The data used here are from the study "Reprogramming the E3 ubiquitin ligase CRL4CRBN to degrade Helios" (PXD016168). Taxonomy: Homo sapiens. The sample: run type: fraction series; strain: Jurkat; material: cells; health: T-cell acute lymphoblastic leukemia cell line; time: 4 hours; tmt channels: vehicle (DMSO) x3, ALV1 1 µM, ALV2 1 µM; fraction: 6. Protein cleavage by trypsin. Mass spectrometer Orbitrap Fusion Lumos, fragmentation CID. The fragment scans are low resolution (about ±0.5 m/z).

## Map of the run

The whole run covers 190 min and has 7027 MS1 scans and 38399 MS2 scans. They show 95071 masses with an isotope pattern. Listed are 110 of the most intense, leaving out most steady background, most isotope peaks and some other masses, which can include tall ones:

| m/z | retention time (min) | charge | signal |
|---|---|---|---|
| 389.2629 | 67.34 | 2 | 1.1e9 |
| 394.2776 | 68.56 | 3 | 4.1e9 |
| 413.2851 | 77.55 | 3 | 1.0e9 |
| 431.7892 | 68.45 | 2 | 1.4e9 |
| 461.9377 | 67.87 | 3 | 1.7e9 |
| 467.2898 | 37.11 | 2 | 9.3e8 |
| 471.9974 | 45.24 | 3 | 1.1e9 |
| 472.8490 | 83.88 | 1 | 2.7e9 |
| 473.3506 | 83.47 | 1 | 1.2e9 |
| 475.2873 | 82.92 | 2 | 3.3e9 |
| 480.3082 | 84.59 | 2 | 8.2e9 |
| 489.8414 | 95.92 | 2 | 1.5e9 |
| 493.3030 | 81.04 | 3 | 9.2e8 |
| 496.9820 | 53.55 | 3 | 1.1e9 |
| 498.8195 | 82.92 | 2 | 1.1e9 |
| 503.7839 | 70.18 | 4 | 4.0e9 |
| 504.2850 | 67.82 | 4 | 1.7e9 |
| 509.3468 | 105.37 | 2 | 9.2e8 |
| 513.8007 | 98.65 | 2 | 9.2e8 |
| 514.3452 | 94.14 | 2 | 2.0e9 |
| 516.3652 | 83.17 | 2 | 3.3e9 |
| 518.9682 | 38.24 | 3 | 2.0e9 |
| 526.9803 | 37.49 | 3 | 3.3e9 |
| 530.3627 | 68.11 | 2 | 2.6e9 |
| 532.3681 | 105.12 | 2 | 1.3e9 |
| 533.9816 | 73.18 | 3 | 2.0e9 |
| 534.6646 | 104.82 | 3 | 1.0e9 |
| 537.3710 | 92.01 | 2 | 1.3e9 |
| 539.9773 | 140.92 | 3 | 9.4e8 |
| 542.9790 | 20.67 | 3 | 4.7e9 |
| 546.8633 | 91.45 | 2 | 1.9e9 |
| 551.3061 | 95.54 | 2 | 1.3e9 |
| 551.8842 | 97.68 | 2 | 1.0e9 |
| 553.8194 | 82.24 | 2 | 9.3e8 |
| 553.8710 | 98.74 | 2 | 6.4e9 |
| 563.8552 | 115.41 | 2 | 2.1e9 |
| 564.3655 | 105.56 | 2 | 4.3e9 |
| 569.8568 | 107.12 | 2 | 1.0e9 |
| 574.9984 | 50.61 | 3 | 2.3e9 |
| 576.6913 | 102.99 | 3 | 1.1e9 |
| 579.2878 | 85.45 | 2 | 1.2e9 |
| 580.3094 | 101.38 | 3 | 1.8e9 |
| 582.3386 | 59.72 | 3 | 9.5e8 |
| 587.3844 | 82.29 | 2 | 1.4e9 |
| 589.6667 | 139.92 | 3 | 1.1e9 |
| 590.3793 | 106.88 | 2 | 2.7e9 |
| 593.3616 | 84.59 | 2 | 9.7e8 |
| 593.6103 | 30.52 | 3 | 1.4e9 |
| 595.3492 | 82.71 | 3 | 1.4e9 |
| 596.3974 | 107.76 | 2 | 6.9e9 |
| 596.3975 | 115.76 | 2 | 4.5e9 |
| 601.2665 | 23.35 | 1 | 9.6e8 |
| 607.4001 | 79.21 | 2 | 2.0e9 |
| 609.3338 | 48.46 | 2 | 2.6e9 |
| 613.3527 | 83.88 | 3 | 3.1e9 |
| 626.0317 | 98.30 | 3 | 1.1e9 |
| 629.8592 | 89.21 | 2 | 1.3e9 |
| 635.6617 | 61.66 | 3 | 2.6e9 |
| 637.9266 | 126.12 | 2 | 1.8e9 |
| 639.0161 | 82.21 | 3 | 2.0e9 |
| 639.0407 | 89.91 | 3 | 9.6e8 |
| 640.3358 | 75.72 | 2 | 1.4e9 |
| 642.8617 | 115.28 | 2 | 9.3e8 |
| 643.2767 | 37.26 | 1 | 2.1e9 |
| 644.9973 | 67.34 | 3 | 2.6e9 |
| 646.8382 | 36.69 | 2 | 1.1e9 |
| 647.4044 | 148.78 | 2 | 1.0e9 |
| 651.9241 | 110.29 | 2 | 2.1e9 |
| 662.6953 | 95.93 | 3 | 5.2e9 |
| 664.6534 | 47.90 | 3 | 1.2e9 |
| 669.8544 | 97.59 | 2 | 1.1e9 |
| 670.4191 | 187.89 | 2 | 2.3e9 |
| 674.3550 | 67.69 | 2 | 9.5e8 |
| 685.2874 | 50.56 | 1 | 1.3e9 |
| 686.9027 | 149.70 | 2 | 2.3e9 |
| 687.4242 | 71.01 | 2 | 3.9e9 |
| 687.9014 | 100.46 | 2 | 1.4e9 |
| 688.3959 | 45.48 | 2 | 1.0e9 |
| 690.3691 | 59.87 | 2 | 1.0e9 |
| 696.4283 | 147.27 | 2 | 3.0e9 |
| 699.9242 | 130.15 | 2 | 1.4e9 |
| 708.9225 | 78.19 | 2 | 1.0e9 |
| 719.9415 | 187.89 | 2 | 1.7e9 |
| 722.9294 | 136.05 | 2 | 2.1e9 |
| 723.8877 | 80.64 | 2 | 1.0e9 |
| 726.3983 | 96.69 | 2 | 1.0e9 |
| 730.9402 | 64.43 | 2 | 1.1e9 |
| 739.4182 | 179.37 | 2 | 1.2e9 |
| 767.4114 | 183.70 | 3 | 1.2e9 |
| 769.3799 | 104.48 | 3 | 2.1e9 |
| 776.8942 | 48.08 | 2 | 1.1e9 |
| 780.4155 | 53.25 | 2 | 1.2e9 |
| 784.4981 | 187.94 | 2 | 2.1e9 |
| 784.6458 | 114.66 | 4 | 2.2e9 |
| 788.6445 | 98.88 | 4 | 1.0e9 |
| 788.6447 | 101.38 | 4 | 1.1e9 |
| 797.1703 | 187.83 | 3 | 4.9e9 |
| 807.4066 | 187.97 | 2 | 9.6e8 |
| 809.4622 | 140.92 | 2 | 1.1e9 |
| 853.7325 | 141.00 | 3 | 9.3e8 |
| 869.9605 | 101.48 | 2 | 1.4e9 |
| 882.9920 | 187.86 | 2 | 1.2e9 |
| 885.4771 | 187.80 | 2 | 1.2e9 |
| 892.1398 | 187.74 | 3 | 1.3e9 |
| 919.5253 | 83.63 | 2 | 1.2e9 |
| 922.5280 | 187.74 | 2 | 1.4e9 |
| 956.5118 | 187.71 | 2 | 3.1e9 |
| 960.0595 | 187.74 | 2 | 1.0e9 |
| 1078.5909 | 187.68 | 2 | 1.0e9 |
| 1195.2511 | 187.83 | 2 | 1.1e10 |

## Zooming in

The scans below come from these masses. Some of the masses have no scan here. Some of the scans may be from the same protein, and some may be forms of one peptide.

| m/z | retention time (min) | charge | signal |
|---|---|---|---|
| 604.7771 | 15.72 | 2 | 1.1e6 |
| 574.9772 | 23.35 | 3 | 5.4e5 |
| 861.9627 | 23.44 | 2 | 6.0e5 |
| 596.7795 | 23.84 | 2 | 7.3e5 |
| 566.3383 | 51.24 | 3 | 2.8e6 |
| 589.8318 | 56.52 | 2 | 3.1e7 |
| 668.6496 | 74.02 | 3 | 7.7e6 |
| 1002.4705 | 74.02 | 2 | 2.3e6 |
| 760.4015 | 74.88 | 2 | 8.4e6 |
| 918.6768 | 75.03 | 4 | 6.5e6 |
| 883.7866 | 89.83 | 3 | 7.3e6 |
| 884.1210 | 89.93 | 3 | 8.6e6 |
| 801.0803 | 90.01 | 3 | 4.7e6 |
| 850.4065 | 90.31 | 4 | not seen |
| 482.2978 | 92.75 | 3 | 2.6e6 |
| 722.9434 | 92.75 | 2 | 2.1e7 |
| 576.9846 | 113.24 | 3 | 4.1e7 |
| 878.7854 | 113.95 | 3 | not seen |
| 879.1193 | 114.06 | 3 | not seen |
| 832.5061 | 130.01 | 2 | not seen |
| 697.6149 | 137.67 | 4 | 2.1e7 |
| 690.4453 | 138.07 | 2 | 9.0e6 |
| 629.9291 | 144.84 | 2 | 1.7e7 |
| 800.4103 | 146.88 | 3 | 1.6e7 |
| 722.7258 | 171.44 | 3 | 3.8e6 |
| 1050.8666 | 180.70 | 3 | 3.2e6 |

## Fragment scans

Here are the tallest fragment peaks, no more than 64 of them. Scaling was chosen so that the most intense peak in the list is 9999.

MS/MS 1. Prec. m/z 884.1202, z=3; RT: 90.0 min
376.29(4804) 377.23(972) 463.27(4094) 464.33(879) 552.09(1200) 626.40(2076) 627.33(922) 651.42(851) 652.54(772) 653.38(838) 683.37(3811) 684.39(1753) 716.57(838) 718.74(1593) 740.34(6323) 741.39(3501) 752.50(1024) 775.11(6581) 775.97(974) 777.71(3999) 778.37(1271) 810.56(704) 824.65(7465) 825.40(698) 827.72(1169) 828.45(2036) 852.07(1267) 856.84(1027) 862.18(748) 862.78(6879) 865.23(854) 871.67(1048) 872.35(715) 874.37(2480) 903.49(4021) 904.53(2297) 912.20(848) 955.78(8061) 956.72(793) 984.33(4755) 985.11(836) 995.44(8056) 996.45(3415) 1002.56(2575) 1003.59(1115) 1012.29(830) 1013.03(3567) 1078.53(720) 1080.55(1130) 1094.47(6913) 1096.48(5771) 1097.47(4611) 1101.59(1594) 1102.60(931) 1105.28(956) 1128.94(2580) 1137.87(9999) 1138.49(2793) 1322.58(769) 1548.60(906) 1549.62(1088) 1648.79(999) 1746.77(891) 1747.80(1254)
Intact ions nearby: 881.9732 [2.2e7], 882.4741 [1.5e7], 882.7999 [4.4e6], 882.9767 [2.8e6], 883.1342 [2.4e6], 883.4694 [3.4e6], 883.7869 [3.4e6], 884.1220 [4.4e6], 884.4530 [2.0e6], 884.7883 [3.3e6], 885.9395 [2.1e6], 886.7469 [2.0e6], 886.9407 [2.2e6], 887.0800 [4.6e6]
Fragment matches:
376.29	y1
377.23	y1 13C
463.27	y2
464.33	y2 13C
626.40	y3
627.33	y3 13C
683.37	y4
684.39	y4 13C
718.74	b12++
740.34	y5
741.39	y5 13C
775.11	b13++
777.71	y13++
824.65	b14++
828.45	y14++
874.37	b15++
903.49	y6
904.53	y6 13C
955.78	b16++
984.33	b17++
995.44	b7
996.45	b7 13C
1002.56	y7
1003.59	y7 13C
1013.03	b18++
1078.53	b8-H2O
1094.47	b19++
1096.48	b8
1097.47	b8 13C
1101.59	y8
1102.60	y8 13C
1128.94	b20-H2O++
1137.87	b20++
1322.58	b10
1549.62	b13
1648.79	b14
1747.80	b15
Candidate peptides: {"(+229.16)-SGC(+57.02)QM(+15.99)SVTPQ(+0.98)GGIVVYGGYSK(+229.16)": "more likely than not, 75%", "(+229.16)-SGC(+57.02)Q(+0.98)M(+15.99)SVTPQGGIVVYGGYSK(+229.16)": "less likely, 10%", "(+229.16)-SGC(+57.02)QM(+15.99)SVTPQGGIVVYGGYSK(+229.16) with an M+1 precursor": "less likely, 5%"}
Source protein: Kelch domain-containing protein 4 (KLHDC4, Q8TBB5)

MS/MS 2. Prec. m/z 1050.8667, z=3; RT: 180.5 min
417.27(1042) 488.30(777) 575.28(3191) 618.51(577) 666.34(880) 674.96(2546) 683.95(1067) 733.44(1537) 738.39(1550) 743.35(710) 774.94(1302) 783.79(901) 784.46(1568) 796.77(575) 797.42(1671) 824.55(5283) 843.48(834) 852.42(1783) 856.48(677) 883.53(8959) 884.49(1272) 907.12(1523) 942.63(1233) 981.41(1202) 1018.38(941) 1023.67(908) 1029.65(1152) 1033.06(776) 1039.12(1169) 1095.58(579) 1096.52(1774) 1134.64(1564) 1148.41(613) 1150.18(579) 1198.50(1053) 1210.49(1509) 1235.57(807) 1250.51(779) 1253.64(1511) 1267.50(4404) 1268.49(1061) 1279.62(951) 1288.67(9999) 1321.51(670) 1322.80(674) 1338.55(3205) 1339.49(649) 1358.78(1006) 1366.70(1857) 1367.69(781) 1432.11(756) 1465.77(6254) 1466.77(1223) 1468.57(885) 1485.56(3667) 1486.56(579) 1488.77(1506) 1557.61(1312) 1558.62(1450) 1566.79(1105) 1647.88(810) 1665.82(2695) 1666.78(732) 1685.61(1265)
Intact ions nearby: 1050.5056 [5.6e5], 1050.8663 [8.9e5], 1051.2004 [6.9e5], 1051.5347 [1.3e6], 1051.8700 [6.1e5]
Fragment matches:
417.27	y3
488.30	y4
575.28	y5
683.95	b12++
733.44	b13++
738.39	y6
743.35	y13++
774.94	b14-H2O++
783.79	y14-H2O++ or b14++
784.46	b6
824.55	b15-H2O++
843.48	y15++
852.42	y7
883.53	b7
884.49	b7 13C
907.12	b16++
942.63	b17++
981.41	y8
1095.58	b9
1096.52	y9
1134.64	y21++ or b10-H2O
1150.18	b21++
1210.49	y10
1235.57	b11-H2O
1250.51	y11-NH3
1253.64	b11
1267.50	y11
1268.49	y11 13C
1279.62	b23-H2O++
1288.67	b23++
1321.51	y12-NH3
1338.55	y12
1339.49	y12 13C
1358.78	b25-H2O++
1366.70	b12
1432.11	b26++
1465.77	b13
1466.77	b13 13C
1468.57	y13-NH3
1485.56	y13
1486.56	y13 13C
1488.77	b27++
1566.79	b14
1647.88	b15-H2O
1665.82	b15
1666.78	b15 13C
1685.61	y15
Candidate peptides: {"(+229.16)-VVALGDVPDGTLVTVM(+15.99)AGNDENYSAELR": "almost certain, 99%"}
Source protein: Runt-related transcription factor 1 (RUNX1, Q01196)

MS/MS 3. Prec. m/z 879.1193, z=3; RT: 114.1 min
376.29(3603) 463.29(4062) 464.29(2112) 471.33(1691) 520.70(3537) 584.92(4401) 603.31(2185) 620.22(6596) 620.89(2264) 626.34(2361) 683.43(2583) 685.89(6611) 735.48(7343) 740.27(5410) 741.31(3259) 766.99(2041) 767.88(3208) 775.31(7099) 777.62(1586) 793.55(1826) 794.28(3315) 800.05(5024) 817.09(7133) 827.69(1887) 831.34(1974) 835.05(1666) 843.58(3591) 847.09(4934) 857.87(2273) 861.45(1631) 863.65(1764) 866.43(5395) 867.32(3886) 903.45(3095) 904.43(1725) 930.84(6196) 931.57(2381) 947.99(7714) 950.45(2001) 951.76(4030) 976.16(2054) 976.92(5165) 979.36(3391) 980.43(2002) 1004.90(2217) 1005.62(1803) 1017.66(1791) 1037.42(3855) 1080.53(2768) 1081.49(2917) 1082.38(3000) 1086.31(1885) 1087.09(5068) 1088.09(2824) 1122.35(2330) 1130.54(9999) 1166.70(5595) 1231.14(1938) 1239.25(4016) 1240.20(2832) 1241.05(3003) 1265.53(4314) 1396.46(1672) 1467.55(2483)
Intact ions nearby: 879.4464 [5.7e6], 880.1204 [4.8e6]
Fragment matches:
376.29	y1
463.29	y2
626.34	y3
683.43	y4
740.27	y5
741.31	y5 13C
777.62	y13++
794.28	b5
817.09	b14++
866.43	b15++
903.45	y6
904.43	y6 13C
947.99	b16++
976.92	b17++
1004.90	b18++
1081.49	b8
Candidate peptides: {"(+229.16)-SGC(+57.02)Q(+0.98)MSVTPQGGIVVYGGYSK(+229.16) with an M+1 precursor": "more likely than not, 80%", "(+229.16)-SGC(+57.02)QMSVTPQ(+0.98)GGIVVYGGYSK(+229.16) with an M+1 precursor": "less likely, 10%"}
Source protein: Kelch domain-containing protein 4 (KLHDC4, Q8TBB5)

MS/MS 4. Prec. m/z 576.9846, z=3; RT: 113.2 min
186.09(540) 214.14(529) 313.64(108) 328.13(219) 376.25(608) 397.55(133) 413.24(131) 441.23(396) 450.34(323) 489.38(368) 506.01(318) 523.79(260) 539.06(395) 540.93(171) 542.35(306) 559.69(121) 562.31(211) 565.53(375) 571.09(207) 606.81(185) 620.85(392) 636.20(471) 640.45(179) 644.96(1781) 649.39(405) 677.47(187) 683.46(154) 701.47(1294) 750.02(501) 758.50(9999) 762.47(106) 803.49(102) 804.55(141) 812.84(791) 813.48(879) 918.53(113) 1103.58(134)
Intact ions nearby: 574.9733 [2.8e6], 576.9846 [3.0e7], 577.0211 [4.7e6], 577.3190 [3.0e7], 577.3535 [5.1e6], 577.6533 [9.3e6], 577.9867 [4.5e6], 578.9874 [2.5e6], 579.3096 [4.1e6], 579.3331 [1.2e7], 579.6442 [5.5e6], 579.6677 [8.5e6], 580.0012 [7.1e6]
Fragment matches:
186.09	a2
214.14	b2
328.13	b3
376.25	y1
441.23	b4
450.34	y5++
506.01	y10+++
523.79	y6++
539.06	y11+++
562.31	y2
571.09	prec-H2O+++
644.96	y8++
649.39	y3
701.47	y9++
758.50	y10++
762.47	y4
813.48	b7-NH3
Candidate peptides: {"NVNIQNFHISWK(+229.16)": "almost certain, 99%"}
Source protein: Alpha-actinin-1 (ACTN1, P12814)

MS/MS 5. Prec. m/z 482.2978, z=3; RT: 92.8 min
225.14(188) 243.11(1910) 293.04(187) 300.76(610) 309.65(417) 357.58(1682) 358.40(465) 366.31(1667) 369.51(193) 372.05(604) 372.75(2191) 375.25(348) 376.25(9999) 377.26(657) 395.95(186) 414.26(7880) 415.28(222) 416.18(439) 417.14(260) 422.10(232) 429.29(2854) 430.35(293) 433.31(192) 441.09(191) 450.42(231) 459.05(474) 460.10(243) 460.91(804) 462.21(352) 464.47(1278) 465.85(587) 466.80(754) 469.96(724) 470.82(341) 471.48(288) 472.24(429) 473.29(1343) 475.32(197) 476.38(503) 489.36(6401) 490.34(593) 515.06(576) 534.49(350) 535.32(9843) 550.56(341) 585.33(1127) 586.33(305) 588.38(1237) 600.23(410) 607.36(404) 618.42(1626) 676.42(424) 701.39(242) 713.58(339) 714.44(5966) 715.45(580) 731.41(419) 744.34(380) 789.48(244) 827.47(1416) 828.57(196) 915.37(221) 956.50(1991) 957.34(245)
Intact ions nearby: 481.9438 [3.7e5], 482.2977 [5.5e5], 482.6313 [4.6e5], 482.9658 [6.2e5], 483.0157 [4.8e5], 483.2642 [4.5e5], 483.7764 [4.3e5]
Fragment matches:
309.65	y3++
366.31	y4++
376.25	y1
377.26	y1 13C
414.26	b5++
472.24	b2
489.36	y2
490.34	y2 13C
535.32	b7++
585.33	b3
586.33	b3 13C
618.42	y3
714.44	b4
715.45	b4 13C
731.41	y4
827.47	b5
828.57	b5 13C
956.50	b6
957.34	b6 13C
Candidate peptides: {"(+229.16)-NQLELELK(+229.16)": "highly likely, 90%"}

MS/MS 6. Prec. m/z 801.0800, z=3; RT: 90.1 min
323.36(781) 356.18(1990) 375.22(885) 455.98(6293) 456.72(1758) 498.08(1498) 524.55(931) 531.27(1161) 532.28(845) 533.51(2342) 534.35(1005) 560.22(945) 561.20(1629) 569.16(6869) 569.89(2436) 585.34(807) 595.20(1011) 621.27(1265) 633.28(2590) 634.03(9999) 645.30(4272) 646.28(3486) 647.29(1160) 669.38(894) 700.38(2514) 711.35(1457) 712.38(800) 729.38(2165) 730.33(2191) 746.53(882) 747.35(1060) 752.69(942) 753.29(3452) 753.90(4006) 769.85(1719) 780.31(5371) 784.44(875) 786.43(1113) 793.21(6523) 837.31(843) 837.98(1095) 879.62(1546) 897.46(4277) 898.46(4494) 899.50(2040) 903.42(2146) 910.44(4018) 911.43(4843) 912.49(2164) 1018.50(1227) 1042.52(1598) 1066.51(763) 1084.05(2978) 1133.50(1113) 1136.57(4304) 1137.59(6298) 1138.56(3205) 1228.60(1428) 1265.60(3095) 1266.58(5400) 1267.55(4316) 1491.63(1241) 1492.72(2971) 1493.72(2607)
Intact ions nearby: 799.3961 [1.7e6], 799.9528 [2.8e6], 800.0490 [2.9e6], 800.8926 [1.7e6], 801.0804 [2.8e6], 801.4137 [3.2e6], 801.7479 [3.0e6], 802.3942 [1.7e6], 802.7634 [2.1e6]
Fragment matches:
323.36	y5++
455.98	y8++
531.27	b3
569.16	b10++
633.28	y11++
645.30	y5
711.35	b5-H2O
712.38	b5-H2O 13C
729.38	b5
746.53	b13++
753.29	y14++
837.31	y16++
897.46	b7
910.44	y8
1136.57	b10
1265.60	y11
1491.63	b13
Candidate peptides: {"(+229.16)-EATPTPAPAAPEEPPAPPEFR": "highly likely, 90%"}
Source protein: Zinc finger protein 219 (ZNF219, Q9P2Y4)

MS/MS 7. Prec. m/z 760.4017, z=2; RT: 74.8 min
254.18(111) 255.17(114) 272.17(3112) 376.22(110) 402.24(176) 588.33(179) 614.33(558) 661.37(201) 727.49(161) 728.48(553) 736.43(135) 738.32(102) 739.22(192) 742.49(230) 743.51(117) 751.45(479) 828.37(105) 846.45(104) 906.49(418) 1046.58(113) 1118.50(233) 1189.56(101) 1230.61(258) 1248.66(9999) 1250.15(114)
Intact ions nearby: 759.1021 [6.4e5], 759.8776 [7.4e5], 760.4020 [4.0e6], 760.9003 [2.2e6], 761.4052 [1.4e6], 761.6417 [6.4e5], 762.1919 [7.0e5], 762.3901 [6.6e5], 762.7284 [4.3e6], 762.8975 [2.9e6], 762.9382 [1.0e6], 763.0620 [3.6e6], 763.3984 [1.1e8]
Fragment matches:
254.18	y2-H2O
272.17	y2
402.24	b2
614.33	b4
751.45	prec-H2O++
906.49	y8
1046.58	b8
1118.50	y10
1230.61	b10-H2O
1248.66	b10
Candidate peptides: {"(+229.16)-TAPDLTAFSDPR": "almost certain, 99%"}
Source protein: Runt-related transcription factor 1 (RUNX1, Q01196)

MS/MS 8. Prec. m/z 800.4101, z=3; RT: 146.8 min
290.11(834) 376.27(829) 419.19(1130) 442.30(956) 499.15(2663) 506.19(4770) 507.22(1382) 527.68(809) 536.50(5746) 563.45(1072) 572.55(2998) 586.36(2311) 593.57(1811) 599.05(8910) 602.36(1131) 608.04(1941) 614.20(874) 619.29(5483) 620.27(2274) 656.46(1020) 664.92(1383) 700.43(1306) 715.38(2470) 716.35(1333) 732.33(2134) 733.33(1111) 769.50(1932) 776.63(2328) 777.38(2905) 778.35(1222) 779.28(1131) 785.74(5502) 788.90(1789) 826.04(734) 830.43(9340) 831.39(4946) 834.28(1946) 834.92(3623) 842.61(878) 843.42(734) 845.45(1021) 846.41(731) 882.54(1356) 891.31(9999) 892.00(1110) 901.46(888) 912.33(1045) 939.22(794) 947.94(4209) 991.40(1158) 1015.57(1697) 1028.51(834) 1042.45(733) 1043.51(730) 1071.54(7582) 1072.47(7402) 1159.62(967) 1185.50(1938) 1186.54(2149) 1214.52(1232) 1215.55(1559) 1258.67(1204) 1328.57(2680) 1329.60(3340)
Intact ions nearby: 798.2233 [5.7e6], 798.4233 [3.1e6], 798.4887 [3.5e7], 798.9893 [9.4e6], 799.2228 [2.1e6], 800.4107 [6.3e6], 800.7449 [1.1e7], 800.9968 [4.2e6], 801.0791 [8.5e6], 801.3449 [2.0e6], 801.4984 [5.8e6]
Fragment matches:
290.11	y2
419.19	y3
506.19	y4
507.22	y4 13C
536.50	y9++
593.57	y10++
599.05	b10-H2O++
602.36	b4
608.04	b10++
619.29	y5
620.27	y5 13C
664.92	b11++
715.38	b5
716.35	b5 13C
732.33	y6
733.33	y6 13C
785.74	y14++
830.43	b6
831.39	b6 13C
845.45	y7
891.31	b15++
947.94	b16++
1042.45	b8
1071.54	y9
1185.50	y10
1214.52	b10
1328.57	b11
Candidate peptides: {"(+229.16)-GDVTLDPDTANPELILSEDR": "almost certain, 99%"}
Source protein: E3 ubiquitin-protein ligase TRIM11 (TRIM11, Q96F44)

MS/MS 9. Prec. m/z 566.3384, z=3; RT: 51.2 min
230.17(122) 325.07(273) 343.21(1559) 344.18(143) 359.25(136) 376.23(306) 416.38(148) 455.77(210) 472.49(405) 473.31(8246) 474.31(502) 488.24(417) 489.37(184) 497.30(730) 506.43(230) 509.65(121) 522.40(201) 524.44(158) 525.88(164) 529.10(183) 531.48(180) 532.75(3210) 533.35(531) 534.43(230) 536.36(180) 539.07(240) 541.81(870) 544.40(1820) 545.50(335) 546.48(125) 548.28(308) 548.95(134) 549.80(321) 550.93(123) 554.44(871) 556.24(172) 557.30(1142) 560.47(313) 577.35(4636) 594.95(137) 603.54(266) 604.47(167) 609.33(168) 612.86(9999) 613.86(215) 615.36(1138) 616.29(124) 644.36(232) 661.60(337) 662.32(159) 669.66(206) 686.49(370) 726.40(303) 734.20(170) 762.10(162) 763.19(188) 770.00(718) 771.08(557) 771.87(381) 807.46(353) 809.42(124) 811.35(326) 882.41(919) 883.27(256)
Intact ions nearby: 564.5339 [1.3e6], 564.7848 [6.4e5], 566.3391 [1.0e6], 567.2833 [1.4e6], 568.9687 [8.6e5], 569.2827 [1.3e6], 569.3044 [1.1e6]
Fragment matches:
343.21	b1
376.23	y1
455.77	b7++
473.31	y2
474.31	y2 13C
497.30	b3
506.43	b8++
532.75	b9-H2O++
541.81	b9++
544.40	y3
545.50	y3 13C
577.35	b10++
612.86	b11++
615.36	y4
616.29	y4 13C
686.49	y5
Candidate peptides: {"(+229.16)-IPGPSQTTAAAPK(+229.16)": "almost certain, 99%"}
Source protein: Disco-interacting protein 2 homolog A (DIP2A, Q14689)

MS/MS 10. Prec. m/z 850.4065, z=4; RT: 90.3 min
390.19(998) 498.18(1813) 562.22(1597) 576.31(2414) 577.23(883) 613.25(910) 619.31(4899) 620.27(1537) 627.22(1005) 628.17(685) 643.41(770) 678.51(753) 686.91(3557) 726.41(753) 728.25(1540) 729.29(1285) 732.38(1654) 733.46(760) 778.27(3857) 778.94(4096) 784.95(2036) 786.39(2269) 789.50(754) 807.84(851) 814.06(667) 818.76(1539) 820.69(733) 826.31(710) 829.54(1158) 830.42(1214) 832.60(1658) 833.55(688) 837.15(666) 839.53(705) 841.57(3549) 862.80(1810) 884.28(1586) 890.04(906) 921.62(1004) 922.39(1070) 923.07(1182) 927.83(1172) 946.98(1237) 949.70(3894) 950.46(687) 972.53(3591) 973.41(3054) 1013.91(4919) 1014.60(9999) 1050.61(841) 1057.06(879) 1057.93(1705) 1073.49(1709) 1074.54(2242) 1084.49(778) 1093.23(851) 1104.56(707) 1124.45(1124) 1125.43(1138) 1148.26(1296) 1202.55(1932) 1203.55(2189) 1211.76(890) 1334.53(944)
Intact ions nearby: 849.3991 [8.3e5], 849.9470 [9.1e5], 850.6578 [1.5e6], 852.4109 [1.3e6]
Fragment matches: none made
Candidate peptides: no confident match

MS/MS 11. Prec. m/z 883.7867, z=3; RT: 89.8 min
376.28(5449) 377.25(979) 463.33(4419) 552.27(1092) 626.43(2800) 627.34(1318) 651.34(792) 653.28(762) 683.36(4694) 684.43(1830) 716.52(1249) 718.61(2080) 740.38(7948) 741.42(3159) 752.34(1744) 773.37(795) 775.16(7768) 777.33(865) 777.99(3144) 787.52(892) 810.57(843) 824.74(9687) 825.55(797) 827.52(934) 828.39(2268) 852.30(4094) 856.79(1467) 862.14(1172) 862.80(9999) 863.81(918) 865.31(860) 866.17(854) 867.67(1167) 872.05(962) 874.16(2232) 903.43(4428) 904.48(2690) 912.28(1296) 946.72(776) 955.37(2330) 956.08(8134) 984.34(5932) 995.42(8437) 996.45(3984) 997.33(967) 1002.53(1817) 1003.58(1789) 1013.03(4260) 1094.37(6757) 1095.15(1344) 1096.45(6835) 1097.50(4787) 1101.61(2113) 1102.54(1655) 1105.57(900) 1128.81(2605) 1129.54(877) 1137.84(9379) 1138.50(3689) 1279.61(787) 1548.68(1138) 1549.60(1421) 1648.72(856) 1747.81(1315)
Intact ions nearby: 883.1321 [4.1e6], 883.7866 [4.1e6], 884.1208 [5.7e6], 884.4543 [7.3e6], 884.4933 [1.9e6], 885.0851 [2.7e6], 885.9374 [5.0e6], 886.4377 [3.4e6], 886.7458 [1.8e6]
Fragment matches:
376.28	y1
377.25	y1 13C
463.33	y2
626.43	y3
627.34	y3 13C
653.28	b10-NH3++
683.36	y4
684.43	y4 13C
718.61	b12++
740.38	y5
741.42	y5 13C
775.16	b13++
777.33	y13++
824.74	b14++
828.39	y14++
874.16	b15++
903.43	y6
904.48	y6 13C
946.72	b16-H2O++
955.37	b16++
984.34	b17++
995.42	b7
996.45	b7 13C
1002.53	y7
1094.37	b19++
1096.45	b8
1097.50	b8 13C
1101.61	y8
1102.54	y8 13C
1137.84	b20++
1138.50	y19++
1548.68	b13
Candidate peptides: {"(+229.16)-SGC(+57.02)QM(+15.99)SVTPQGGIVVYGGYSK(+229.16)": "almost certain, 99%"}
Source protein: Kelch domain-containing protein 4 (KLHDC4, Q8TBB5)

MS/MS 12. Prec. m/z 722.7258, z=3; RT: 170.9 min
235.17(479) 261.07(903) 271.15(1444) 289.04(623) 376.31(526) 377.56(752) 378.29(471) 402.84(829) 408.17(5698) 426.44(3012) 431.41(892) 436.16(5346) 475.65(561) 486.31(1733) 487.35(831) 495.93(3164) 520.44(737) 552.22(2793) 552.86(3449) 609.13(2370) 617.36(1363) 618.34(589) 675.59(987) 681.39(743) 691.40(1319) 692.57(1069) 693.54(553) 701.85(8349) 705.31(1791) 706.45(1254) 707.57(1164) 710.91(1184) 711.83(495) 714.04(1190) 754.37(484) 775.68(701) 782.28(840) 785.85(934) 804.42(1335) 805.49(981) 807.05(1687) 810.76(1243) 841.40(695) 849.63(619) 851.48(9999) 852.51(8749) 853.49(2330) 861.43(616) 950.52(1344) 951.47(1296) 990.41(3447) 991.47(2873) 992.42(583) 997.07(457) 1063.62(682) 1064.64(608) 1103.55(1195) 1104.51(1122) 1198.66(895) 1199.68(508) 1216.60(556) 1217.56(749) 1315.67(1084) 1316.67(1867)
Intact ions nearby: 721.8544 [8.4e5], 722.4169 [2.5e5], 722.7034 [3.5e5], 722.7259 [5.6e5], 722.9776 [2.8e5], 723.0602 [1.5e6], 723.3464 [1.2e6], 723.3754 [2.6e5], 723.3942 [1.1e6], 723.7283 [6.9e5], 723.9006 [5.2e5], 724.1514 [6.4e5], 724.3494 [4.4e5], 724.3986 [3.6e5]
Fragment matches:
271.15	y2-NH3
402.84	b6++
426.44	y7++
431.41	b7++
436.16	y11+++
486.31	y4
495.93	b8++
552.22	b9++
609.13	b10++
617.36	y5
618.34	y5 13C
691.40	b5
754.37	y6
775.68	b13++
804.42	b6
841.40	b14++
851.48	y7
861.43	b7
950.52	y8
990.41	b8
1063.62	y9
1103.55	b9
1198.66	b10-H2O
1199.68	b10-H2O 13C
1216.60	b10
1315.67	b11
Candidate peptides: {"(+229.16)-M(+15.99)AAGDIGELLVPHMPTIR": "almost certain, 99%"}
Source protein: Ubiquitin carboxyl-terminal hydrolase 13 (USP13, Q92995)

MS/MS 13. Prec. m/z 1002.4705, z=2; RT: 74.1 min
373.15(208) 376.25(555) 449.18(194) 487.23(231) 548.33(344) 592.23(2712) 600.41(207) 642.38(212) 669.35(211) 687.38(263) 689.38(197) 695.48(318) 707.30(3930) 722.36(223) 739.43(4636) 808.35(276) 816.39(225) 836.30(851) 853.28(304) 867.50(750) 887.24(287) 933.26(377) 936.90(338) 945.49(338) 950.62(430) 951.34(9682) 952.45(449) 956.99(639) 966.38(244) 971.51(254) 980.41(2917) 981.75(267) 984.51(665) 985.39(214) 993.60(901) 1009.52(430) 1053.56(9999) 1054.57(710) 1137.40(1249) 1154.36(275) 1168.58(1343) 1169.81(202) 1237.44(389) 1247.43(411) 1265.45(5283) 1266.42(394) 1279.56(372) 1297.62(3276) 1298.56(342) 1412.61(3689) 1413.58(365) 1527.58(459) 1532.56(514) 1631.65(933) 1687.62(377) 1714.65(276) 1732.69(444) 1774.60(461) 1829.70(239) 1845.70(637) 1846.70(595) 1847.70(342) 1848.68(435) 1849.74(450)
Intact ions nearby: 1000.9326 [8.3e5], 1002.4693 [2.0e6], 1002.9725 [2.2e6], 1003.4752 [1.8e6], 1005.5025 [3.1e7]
Fragment matches:
373.15	y3
449.18	a2
592.23	b3
642.38	y6
689.38	b4-H2O
707.30	b4
722.36	y7-NH3
739.43	y7
808.35	a5
836.30	b5
867.50	y8
933.26	b6-H2O
951.34	b6
952.45	b6 13C
993.60	prec-H2O++
1053.56	y9
1054.57	y9 13C
1137.40	b7
1168.58	y10
1237.44	a8
1247.43	b8-H2O
1265.45	b8
1266.42	b8 13C
1279.56	y11-H2O
1297.62	y11
1298.56	y11 13C
1412.61	y12
1413.58	y12 13C
1527.58	y13
1532.56	b11
1631.65	b12
1687.62	y14
1714.65	b13-H2O
1732.69	b13
1829.70	b14
Candidate peptides: {"(+229.16)-SC(+57.02)DDEDWQPGLVTPR": "almost certain, 99%"}
Source protein: DNA repair and recombination protein RAD54-like (RAD54L, Q92698)

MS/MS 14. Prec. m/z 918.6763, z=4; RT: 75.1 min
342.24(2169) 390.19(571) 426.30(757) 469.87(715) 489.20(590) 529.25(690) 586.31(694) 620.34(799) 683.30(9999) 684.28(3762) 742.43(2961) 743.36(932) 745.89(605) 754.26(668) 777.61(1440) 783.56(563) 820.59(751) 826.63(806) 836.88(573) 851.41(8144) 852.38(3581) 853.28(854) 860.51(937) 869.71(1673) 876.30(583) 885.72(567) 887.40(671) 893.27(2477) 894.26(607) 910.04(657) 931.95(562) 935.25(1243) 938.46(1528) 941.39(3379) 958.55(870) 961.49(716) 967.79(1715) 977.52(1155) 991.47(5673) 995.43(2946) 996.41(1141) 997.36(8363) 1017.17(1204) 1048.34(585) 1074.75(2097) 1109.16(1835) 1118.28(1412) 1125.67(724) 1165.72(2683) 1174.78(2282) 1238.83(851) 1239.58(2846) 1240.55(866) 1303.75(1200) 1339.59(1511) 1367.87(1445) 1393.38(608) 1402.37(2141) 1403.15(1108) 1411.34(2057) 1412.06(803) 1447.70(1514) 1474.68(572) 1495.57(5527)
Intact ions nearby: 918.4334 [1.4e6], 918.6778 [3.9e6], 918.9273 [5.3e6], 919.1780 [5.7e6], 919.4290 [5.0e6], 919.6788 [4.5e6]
Fragment matches:
342.24	y6++
426.30	y8++
469.87	y9++
529.25	y4
586.31	y5
620.34	b11++
683.30	y6
684.28	y6 13C
742.43	b5
743.36	b5 13C
754.26	y7
820.59	y16++
851.41	y8
852.38	y8 13C
938.46	y9
977.52	y28+++ or y10-H2O
995.43	y10
996.41	y10 13C
1017.17	b17++
1074.75	b18++
1109.16	b19-H2O++
1118.28	b19++
1125.67	b20-H3PO4++
1165.72	b20-H2O++
1174.78	b20++
1303.75	b22++
1339.59	b23++ or y26-H3PO4++
1367.87	b24++
1411.34	b25++
1495.57	b27++
Candidate peptides: {"(+229.16)-QVLTAPGSAGQPRS(+79.97)EDEDSLEEAGSPAPGPC(+57.02)PR": "more likely than not, 65%", "(+229.16)-QVLTAPGSAGQPRSEDEDS(+79.97)LEEAGSPAPGPC(+57.02)PR": "less likely, 5%", "(+229.16)-QVLTAPGS(+79.97)AGQPRSEDEDSLEEAGSPAPGPC(+57.02)PR": "less likely, 5%"}
Source protein: Kelch domain-containing protein 4 (KLHDC4, Q8TBB5), if the peptide is right

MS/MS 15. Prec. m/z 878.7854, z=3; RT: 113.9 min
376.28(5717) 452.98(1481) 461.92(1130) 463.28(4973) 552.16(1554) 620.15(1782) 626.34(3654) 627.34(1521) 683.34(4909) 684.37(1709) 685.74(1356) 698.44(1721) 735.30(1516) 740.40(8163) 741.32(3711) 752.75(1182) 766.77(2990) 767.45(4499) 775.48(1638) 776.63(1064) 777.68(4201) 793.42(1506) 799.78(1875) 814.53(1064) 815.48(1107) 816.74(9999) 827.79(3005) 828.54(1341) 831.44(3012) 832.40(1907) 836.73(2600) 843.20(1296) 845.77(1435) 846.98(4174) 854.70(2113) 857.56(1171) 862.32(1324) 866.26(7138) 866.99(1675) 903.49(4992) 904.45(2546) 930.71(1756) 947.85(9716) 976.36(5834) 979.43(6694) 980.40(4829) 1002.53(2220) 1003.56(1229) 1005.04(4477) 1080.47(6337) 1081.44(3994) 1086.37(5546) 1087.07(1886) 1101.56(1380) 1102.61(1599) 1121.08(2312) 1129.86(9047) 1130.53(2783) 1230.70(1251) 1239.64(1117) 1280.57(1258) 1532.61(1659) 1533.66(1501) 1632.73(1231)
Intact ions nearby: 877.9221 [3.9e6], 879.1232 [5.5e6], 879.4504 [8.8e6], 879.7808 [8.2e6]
Against scan 11, the neutral mass is about 15.00 Da lighter. Shared peaks include scan 11's y3, y4, y5, y6, y7, y8, y13++ and y14++. Moved by the same mass, divided by the ion's charge: that scan's b13++ to 767.45, b14++ to 816.74, b15++ to 866.26, b16++ to 947.85, b17++ to 976.36.
Fragment matches:
376.28	y1
463.28	y2
626.34	y3
627.34	y3 13C
683.34	y4
684.37	y4 13C
740.40	y5
741.32	y5 13C
767.45	b13++
777.68	y13++
793.42	b5
816.74	b14++
828.54	y14++
857.56	b15-H2O++
862.32	b6-H2O
866.26	b15++
903.49	y6
904.45	y6 13C
947.85	b16++
976.36	b17++
979.43	b7
980.40	b7 13C
1002.53	y7
1003.56	y7 13C
1005.04	b18++
1080.47	b8
1081.44	b8 13C
1086.37	b19++
1101.56	y8
1121.08	b20-H2O++
1129.86	b20++
1632.73	b14
Candidate peptides: {"(+229.16)-SGC(+57.02)QMSVTPQ(+0.98)GGIVVYGGYSK(+229.16)": "highly likely, 85%"}
Source protein: Kelch domain-containing protein 4 (KLHDC4, Q8TBB5)

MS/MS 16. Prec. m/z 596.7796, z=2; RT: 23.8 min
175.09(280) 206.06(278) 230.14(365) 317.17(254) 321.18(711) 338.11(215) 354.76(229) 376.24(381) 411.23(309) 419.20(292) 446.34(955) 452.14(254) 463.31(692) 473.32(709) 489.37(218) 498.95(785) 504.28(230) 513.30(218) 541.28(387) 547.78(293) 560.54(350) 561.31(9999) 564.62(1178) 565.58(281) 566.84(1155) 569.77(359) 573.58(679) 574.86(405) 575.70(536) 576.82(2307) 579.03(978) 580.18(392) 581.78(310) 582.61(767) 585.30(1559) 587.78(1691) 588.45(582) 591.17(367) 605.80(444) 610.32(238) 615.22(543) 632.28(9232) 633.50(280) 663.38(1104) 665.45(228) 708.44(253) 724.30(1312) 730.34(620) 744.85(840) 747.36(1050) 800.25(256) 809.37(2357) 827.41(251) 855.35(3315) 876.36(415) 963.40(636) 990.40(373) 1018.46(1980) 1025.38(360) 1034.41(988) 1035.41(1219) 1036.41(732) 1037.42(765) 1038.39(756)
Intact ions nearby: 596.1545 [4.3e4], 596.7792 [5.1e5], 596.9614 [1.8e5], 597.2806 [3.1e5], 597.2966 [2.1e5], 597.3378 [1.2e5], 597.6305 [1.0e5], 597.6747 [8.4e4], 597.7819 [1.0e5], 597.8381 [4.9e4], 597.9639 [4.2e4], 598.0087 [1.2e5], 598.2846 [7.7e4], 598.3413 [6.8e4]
Fragment matches:
175.09	y1
317.17	b1
321.18	y2-NH3
338.11	y2
446.34	b2
452.14	y3-NH3
561.31	b3
587.78	prec-H2O++
632.28	y4
724.30	b4
730.34	y5-NH3
747.36	y5
827.41	a5
855.35	b5
876.36	y6
1018.46	b6
Candidate peptides: {"(+229.16)-SEDYMYR": "almost certain, 99%"}
Source protein: Paired amphipathic helix protein Sin3a (SIN3A, Q96ST3) (or a close relative)

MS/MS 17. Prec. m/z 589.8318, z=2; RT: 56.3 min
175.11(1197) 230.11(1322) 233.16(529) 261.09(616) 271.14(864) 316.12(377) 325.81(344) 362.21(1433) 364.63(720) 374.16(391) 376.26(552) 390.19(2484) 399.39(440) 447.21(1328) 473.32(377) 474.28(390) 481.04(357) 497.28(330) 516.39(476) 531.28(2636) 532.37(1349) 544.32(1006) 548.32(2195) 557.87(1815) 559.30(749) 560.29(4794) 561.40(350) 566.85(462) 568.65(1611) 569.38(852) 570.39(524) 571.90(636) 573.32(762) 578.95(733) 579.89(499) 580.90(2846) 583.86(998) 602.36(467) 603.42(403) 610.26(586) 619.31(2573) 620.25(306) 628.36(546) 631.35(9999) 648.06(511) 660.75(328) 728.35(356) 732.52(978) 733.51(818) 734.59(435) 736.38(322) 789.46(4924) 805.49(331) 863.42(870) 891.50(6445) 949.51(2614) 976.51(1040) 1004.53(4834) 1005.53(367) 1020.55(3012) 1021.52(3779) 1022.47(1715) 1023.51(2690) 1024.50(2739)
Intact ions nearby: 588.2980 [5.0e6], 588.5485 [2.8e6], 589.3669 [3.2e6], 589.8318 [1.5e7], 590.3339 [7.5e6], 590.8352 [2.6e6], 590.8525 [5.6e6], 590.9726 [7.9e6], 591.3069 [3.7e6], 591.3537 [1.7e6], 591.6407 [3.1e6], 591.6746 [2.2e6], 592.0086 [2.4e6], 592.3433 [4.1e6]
Fragment matches:
175.11	y1
271.14	y2-NH3
362.21	a1
390.19	b1
447.21	b2
531.28	y4-NH3
548.32	y4
560.29	b3
561.40	b3 13C
580.90	prec-H2O++
602.36	y5-NH3
619.31	y5
620.25	y5 13C
631.35	b4
728.35	b5
732.52	y6
789.46	y7
863.42	a6
891.50	b6
976.51	a7
1004.53	b7
1005.53	b7 13C
Candidate peptides: {"(+229.16)-C(+57.02)GIAPYIR": "almost certain, 99%"}
Source protein: U1 small nuclear ribonucleoprotein 70 kDa (SNRNP70, P08621)

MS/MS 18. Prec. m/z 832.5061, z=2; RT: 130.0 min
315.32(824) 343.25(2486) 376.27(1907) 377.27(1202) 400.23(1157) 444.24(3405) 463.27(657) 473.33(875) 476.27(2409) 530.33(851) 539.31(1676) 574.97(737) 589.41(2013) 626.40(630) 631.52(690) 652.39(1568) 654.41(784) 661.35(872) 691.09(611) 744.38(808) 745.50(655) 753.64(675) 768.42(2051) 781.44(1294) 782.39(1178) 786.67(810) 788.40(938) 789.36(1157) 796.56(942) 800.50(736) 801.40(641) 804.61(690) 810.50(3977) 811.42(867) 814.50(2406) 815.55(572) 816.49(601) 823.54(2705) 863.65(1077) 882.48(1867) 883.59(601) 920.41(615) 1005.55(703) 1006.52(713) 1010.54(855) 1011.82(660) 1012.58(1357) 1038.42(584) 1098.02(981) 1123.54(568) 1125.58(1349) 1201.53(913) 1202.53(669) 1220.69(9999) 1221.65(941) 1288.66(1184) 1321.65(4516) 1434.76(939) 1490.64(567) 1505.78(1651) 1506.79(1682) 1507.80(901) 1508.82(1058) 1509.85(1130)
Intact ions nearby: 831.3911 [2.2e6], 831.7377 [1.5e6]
Fragment matches:
315.32	a1
343.25	b1
376.27	y1
444.24	b2
539.31	y2
626.40	a4
652.39	y3
654.41	b4
661.35	y9++
781.44	y4
823.54	prec-H2O++
882.48	y5
1010.54	y6
1012.58	b7
1123.54	y7
1125.58	b8
1220.69	y8
1221.65	y8 13C
1288.66	b9
1321.65	y9
Candidate peptides: {"(+229.16)-LTPLQTELYK(+229.16)": "almost certain, 99%"}
Source protein: DNA repair and recombination protein RAD54-like (RAD54L, Q92698)

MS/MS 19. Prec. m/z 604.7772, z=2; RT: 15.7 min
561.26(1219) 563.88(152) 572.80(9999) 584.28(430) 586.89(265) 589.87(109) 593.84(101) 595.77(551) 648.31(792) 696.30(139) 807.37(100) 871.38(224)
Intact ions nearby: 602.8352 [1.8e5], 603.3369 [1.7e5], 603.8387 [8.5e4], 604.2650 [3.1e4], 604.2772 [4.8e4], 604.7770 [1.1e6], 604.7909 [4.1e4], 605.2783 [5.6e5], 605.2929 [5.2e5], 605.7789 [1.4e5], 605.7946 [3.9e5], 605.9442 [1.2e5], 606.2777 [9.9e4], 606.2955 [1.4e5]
Relative to scan 16, this peptide measures about 16.00 Da heavier. Shared peaks include that scan's b3. Moved by the same mass: scan 16's b5 to 871.38, y4 to 648.31.
Fragment matches:
561.26	b3
595.77	prec-H2O++
648.31	y4
871.38	b5
Candidate peptides: {"(+229.16)-SEDYM(+15.99)YR": "highly likely, 90%"}
Source protein: Paired amphipathic helix protein Sin3a (SIN3A, Q96ST3) (or a close relative)

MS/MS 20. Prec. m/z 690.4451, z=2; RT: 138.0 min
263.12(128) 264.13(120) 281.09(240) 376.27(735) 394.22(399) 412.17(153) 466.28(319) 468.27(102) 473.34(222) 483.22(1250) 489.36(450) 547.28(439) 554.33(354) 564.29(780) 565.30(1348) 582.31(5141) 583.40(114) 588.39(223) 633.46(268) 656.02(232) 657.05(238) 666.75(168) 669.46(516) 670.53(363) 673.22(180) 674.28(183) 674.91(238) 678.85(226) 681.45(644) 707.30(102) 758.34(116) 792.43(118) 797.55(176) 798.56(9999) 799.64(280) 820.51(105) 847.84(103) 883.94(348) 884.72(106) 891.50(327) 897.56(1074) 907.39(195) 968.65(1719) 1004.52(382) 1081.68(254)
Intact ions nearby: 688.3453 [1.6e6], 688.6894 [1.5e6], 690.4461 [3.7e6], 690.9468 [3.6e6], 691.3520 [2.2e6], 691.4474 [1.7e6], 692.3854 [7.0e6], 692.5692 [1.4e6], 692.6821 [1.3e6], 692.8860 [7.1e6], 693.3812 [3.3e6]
Fragment matches:
281.09	b3-H2O
376.27	y1
394.22	b4-H2O
412.17	b4
466.28	b5-NH3
483.22	b5
489.36	y2
554.33	a6
564.29	b6-H2O
565.30	b6-NH3
582.31	b6
583.40	b6 13C
588.39	y3
633.46	y10++
681.45	prec-H2O++
792.43	b8
798.56	y5
799.64	y5 13C
891.50	b9
897.56	y6
968.65	y7
1004.52	b10
1081.68	y8
Candidate peptides: {"NPSIAVPIVLK(+229.16)": "almost certain, 99%"}
Source protein: Paired amphipathic helix protein Sin3a (SIN3A, Q96ST3)

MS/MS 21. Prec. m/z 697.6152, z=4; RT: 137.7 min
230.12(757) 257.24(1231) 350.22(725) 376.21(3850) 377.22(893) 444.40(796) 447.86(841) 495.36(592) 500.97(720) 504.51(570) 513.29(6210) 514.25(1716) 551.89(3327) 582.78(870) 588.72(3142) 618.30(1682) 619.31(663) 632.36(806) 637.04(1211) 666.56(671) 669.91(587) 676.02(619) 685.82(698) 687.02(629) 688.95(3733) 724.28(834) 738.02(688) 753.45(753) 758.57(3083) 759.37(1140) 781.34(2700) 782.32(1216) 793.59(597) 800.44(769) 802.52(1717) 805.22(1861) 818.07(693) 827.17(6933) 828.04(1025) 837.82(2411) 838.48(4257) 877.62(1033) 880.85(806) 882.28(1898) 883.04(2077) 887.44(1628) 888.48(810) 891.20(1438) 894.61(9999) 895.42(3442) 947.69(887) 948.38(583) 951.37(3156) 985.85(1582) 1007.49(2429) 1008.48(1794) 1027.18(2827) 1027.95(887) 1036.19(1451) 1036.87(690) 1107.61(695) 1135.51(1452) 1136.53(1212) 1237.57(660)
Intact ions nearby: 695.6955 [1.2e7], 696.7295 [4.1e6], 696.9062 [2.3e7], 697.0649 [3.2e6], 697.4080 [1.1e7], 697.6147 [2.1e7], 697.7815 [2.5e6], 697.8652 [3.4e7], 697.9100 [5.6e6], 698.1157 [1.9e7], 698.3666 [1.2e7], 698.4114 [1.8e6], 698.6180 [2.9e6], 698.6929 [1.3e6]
Fragment matches:
257.24	y2++
350.22	y3++
376.21	y1
377.22	y1 13C
444.40	y5++
447.86	b6++
495.36	y2-H2O
500.97	y6++
513.29	y2
514.25	y2 13C
551.89	y12+++
618.30	b4
619.31	b4 13C
632.36	y14+++
637.04	b9++
669.91	y15+++
724.28	y16+++
738.02	b11++
758.57	y11++
781.34	b5
782.32	b5 13C
800.44	y4
802.52	b12++
818.07	y12-H2O++
827.17	y12++
837.82	b13++
887.44	y5
888.48	y5 13C
891.20	y13++
894.61	b14++
947.69	y14++
951.37	b15++
1007.49	b7
1008.48	b7 13C
1036.19	b17-H2O++
1107.61	a8
1135.51	b8
1136.53	b8 13C
Candidate peptides: {"(+229.16)-DGSEYLIQHDSEAIISTWHK(+229.16)": "almost certain, 99%"}
Source protein: Rho GTPase-activating protein 27 (ARHGAP27, Q6ZUM4)

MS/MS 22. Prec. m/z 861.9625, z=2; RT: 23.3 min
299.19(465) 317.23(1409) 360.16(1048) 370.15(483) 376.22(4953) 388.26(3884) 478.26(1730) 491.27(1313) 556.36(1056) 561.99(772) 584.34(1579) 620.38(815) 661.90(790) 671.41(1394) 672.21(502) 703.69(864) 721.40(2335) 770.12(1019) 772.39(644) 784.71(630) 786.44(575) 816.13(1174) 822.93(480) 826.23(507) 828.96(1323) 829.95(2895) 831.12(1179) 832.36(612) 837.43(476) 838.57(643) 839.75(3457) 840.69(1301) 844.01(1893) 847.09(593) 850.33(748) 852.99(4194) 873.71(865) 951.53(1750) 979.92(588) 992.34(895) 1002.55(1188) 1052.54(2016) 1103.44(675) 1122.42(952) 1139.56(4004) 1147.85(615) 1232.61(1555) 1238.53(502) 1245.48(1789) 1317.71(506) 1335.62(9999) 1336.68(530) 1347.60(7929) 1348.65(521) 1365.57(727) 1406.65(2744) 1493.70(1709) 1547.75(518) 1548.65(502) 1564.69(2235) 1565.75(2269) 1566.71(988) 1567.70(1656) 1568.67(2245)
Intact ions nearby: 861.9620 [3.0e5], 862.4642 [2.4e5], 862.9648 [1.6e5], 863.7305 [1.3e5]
Fragment matches:
317.23	b1
360.16	a2
370.15	b2-H2O
376.22	y1
388.26	b2
491.27	y2
556.36	a4
584.34	b4
620.38	y3
671.41	b5
721.40	y4
772.39	b6
850.33	y5
852.99	prec-H2O++
951.53	y6
1002.55	b8
1052.54	y7
1103.44	b9
1139.56	y8
1232.61	b10
1238.53	y9
1317.71	y10-H2O
1335.62	y10
1336.68	y10 13C
1347.60	b11
1348.65	b11 13C
1406.65	y11
Candidate peptides: {"(+229.16)-SAPVSTTETEDK(+229.16)": "almost certain, 99%"}
Source protein: Intermembrane lipid transfer protein VPS13A (VPS13A, Q96RL7)

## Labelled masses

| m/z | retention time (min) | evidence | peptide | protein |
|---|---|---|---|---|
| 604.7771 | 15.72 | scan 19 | (+229.16)-SEDYM(+15.99)YR | SIN3A (or a close relative) |
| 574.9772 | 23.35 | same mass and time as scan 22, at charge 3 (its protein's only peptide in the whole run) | (+229.16)-SAPVSTTETEDK(+229.16) | VPS13A (rests on one peptide) |
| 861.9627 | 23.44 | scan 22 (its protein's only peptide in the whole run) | (+229.16)-SAPVSTTETEDK(+229.16) | VPS13A (rests on one peptide) |
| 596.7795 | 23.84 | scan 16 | (+229.16)-SEDYMYR | SIN3A (or a close relative) |
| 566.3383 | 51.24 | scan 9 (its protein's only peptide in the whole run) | (+229.16)-IPGPSQTTAAAPK(+229.16) | DIP2A (rests on one peptide) |
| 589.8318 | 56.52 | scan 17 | (+229.16)-C(+57.02)GIAPYIR | SNRNP70 |
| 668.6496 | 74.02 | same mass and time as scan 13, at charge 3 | (+229.16)-SC(+57.02)DDEDWQPGLVTPR | RAD54L |
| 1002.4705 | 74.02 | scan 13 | (+229.16)-SC(+57.02)DDEDWQPGLVTPR | RAD54L |
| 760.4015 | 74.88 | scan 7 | (+229.16)-TAPDLTAFSDPR | RUNX1 |
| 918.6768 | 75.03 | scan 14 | (+229.16)-QVLTAPGSAGQPRS(+79.97)EDEDSLEEAGSPAPGPC(+57.02)PR (uncertain) | KLHDC4, if the peptide is right |
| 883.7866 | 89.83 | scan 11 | (+229.16)-SGC(+57.02)QM(+15.99)SVTPQGGIVVYGGYSK(+229.16) | KLHDC4 |
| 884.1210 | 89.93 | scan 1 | (+229.16)-SGC(+57.02)QM(+15.99)SVTPQ(+0.98)GGIVVYGGYSK(+229.16) (uncertain) | KLHDC4 |
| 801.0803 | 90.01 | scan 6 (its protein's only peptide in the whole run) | (+229.16)-EATPTPAPAAPEEPPAPPEFR | ZNF219 (rests on one peptide) |
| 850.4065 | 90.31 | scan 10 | unlabelled | - |
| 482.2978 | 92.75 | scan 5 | (+229.16)-NQLELELK(+229.16) | - |
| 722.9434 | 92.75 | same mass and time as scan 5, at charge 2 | (+229.16)-NQLELELK(+229.16) | - |
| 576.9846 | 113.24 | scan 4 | NVNIQNFHISWK(+229.16) | ACTN1 |
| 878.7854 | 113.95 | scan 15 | (+229.16)-SGC(+57.02)QMSVTPQ(+0.98)GGIVVYGGYSK(+229.16) | KLHDC4 |
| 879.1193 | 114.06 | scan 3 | (+229.16)-SGC(+57.02)Q(+0.98)MSVTPQGGIVVYGGYSK(+229.16) with an M+1 precursor (uncertain) | KLHDC4 |
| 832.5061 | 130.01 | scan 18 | (+229.16)-LTPLQTELYK(+229.16) | RAD54L |
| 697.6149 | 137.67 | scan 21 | (+229.16)-DGSEYLIQHDSEAIISTWHK(+229.16) | ARHGAP27 |
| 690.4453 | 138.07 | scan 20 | NPSIAVPIVLK(+229.16) | SIN3A |
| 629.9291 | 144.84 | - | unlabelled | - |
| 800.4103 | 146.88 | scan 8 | (+229.16)-GDVTLDPDTANPELILSEDR | TRIM11 |
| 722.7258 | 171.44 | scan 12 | (+229.16)-M(+15.99)AAGDIGELLVPHMPTIR | USP13 |
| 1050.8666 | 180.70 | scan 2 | (+229.16)-VVALGDVPDGTLVTVM(+15.99)AGNDENYSAELR | RUNX1 |

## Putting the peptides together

- Scans 2 and 7: 2 peptides of Runt-related transcription factor 1 (RUNX1, Q01196). These scans cover residues 91-118 and 296-307 of its 453 residues.
- Scans 13 and 18: 2 peptides of DNA repair and recombination protein RAD54-like (RAD54L, Q92698). These scans cover residues 19-33 and 416-425 of its 747 residues.
- Scans 16, 19 and 20: 2 peptides of Paired amphipathic helix protein Sin3a (SIN3A, Q96ST3). These scans cover residues 687-697 and 1182-1188 of its 1273 residues. 1 of the peptides could also come from a close relative.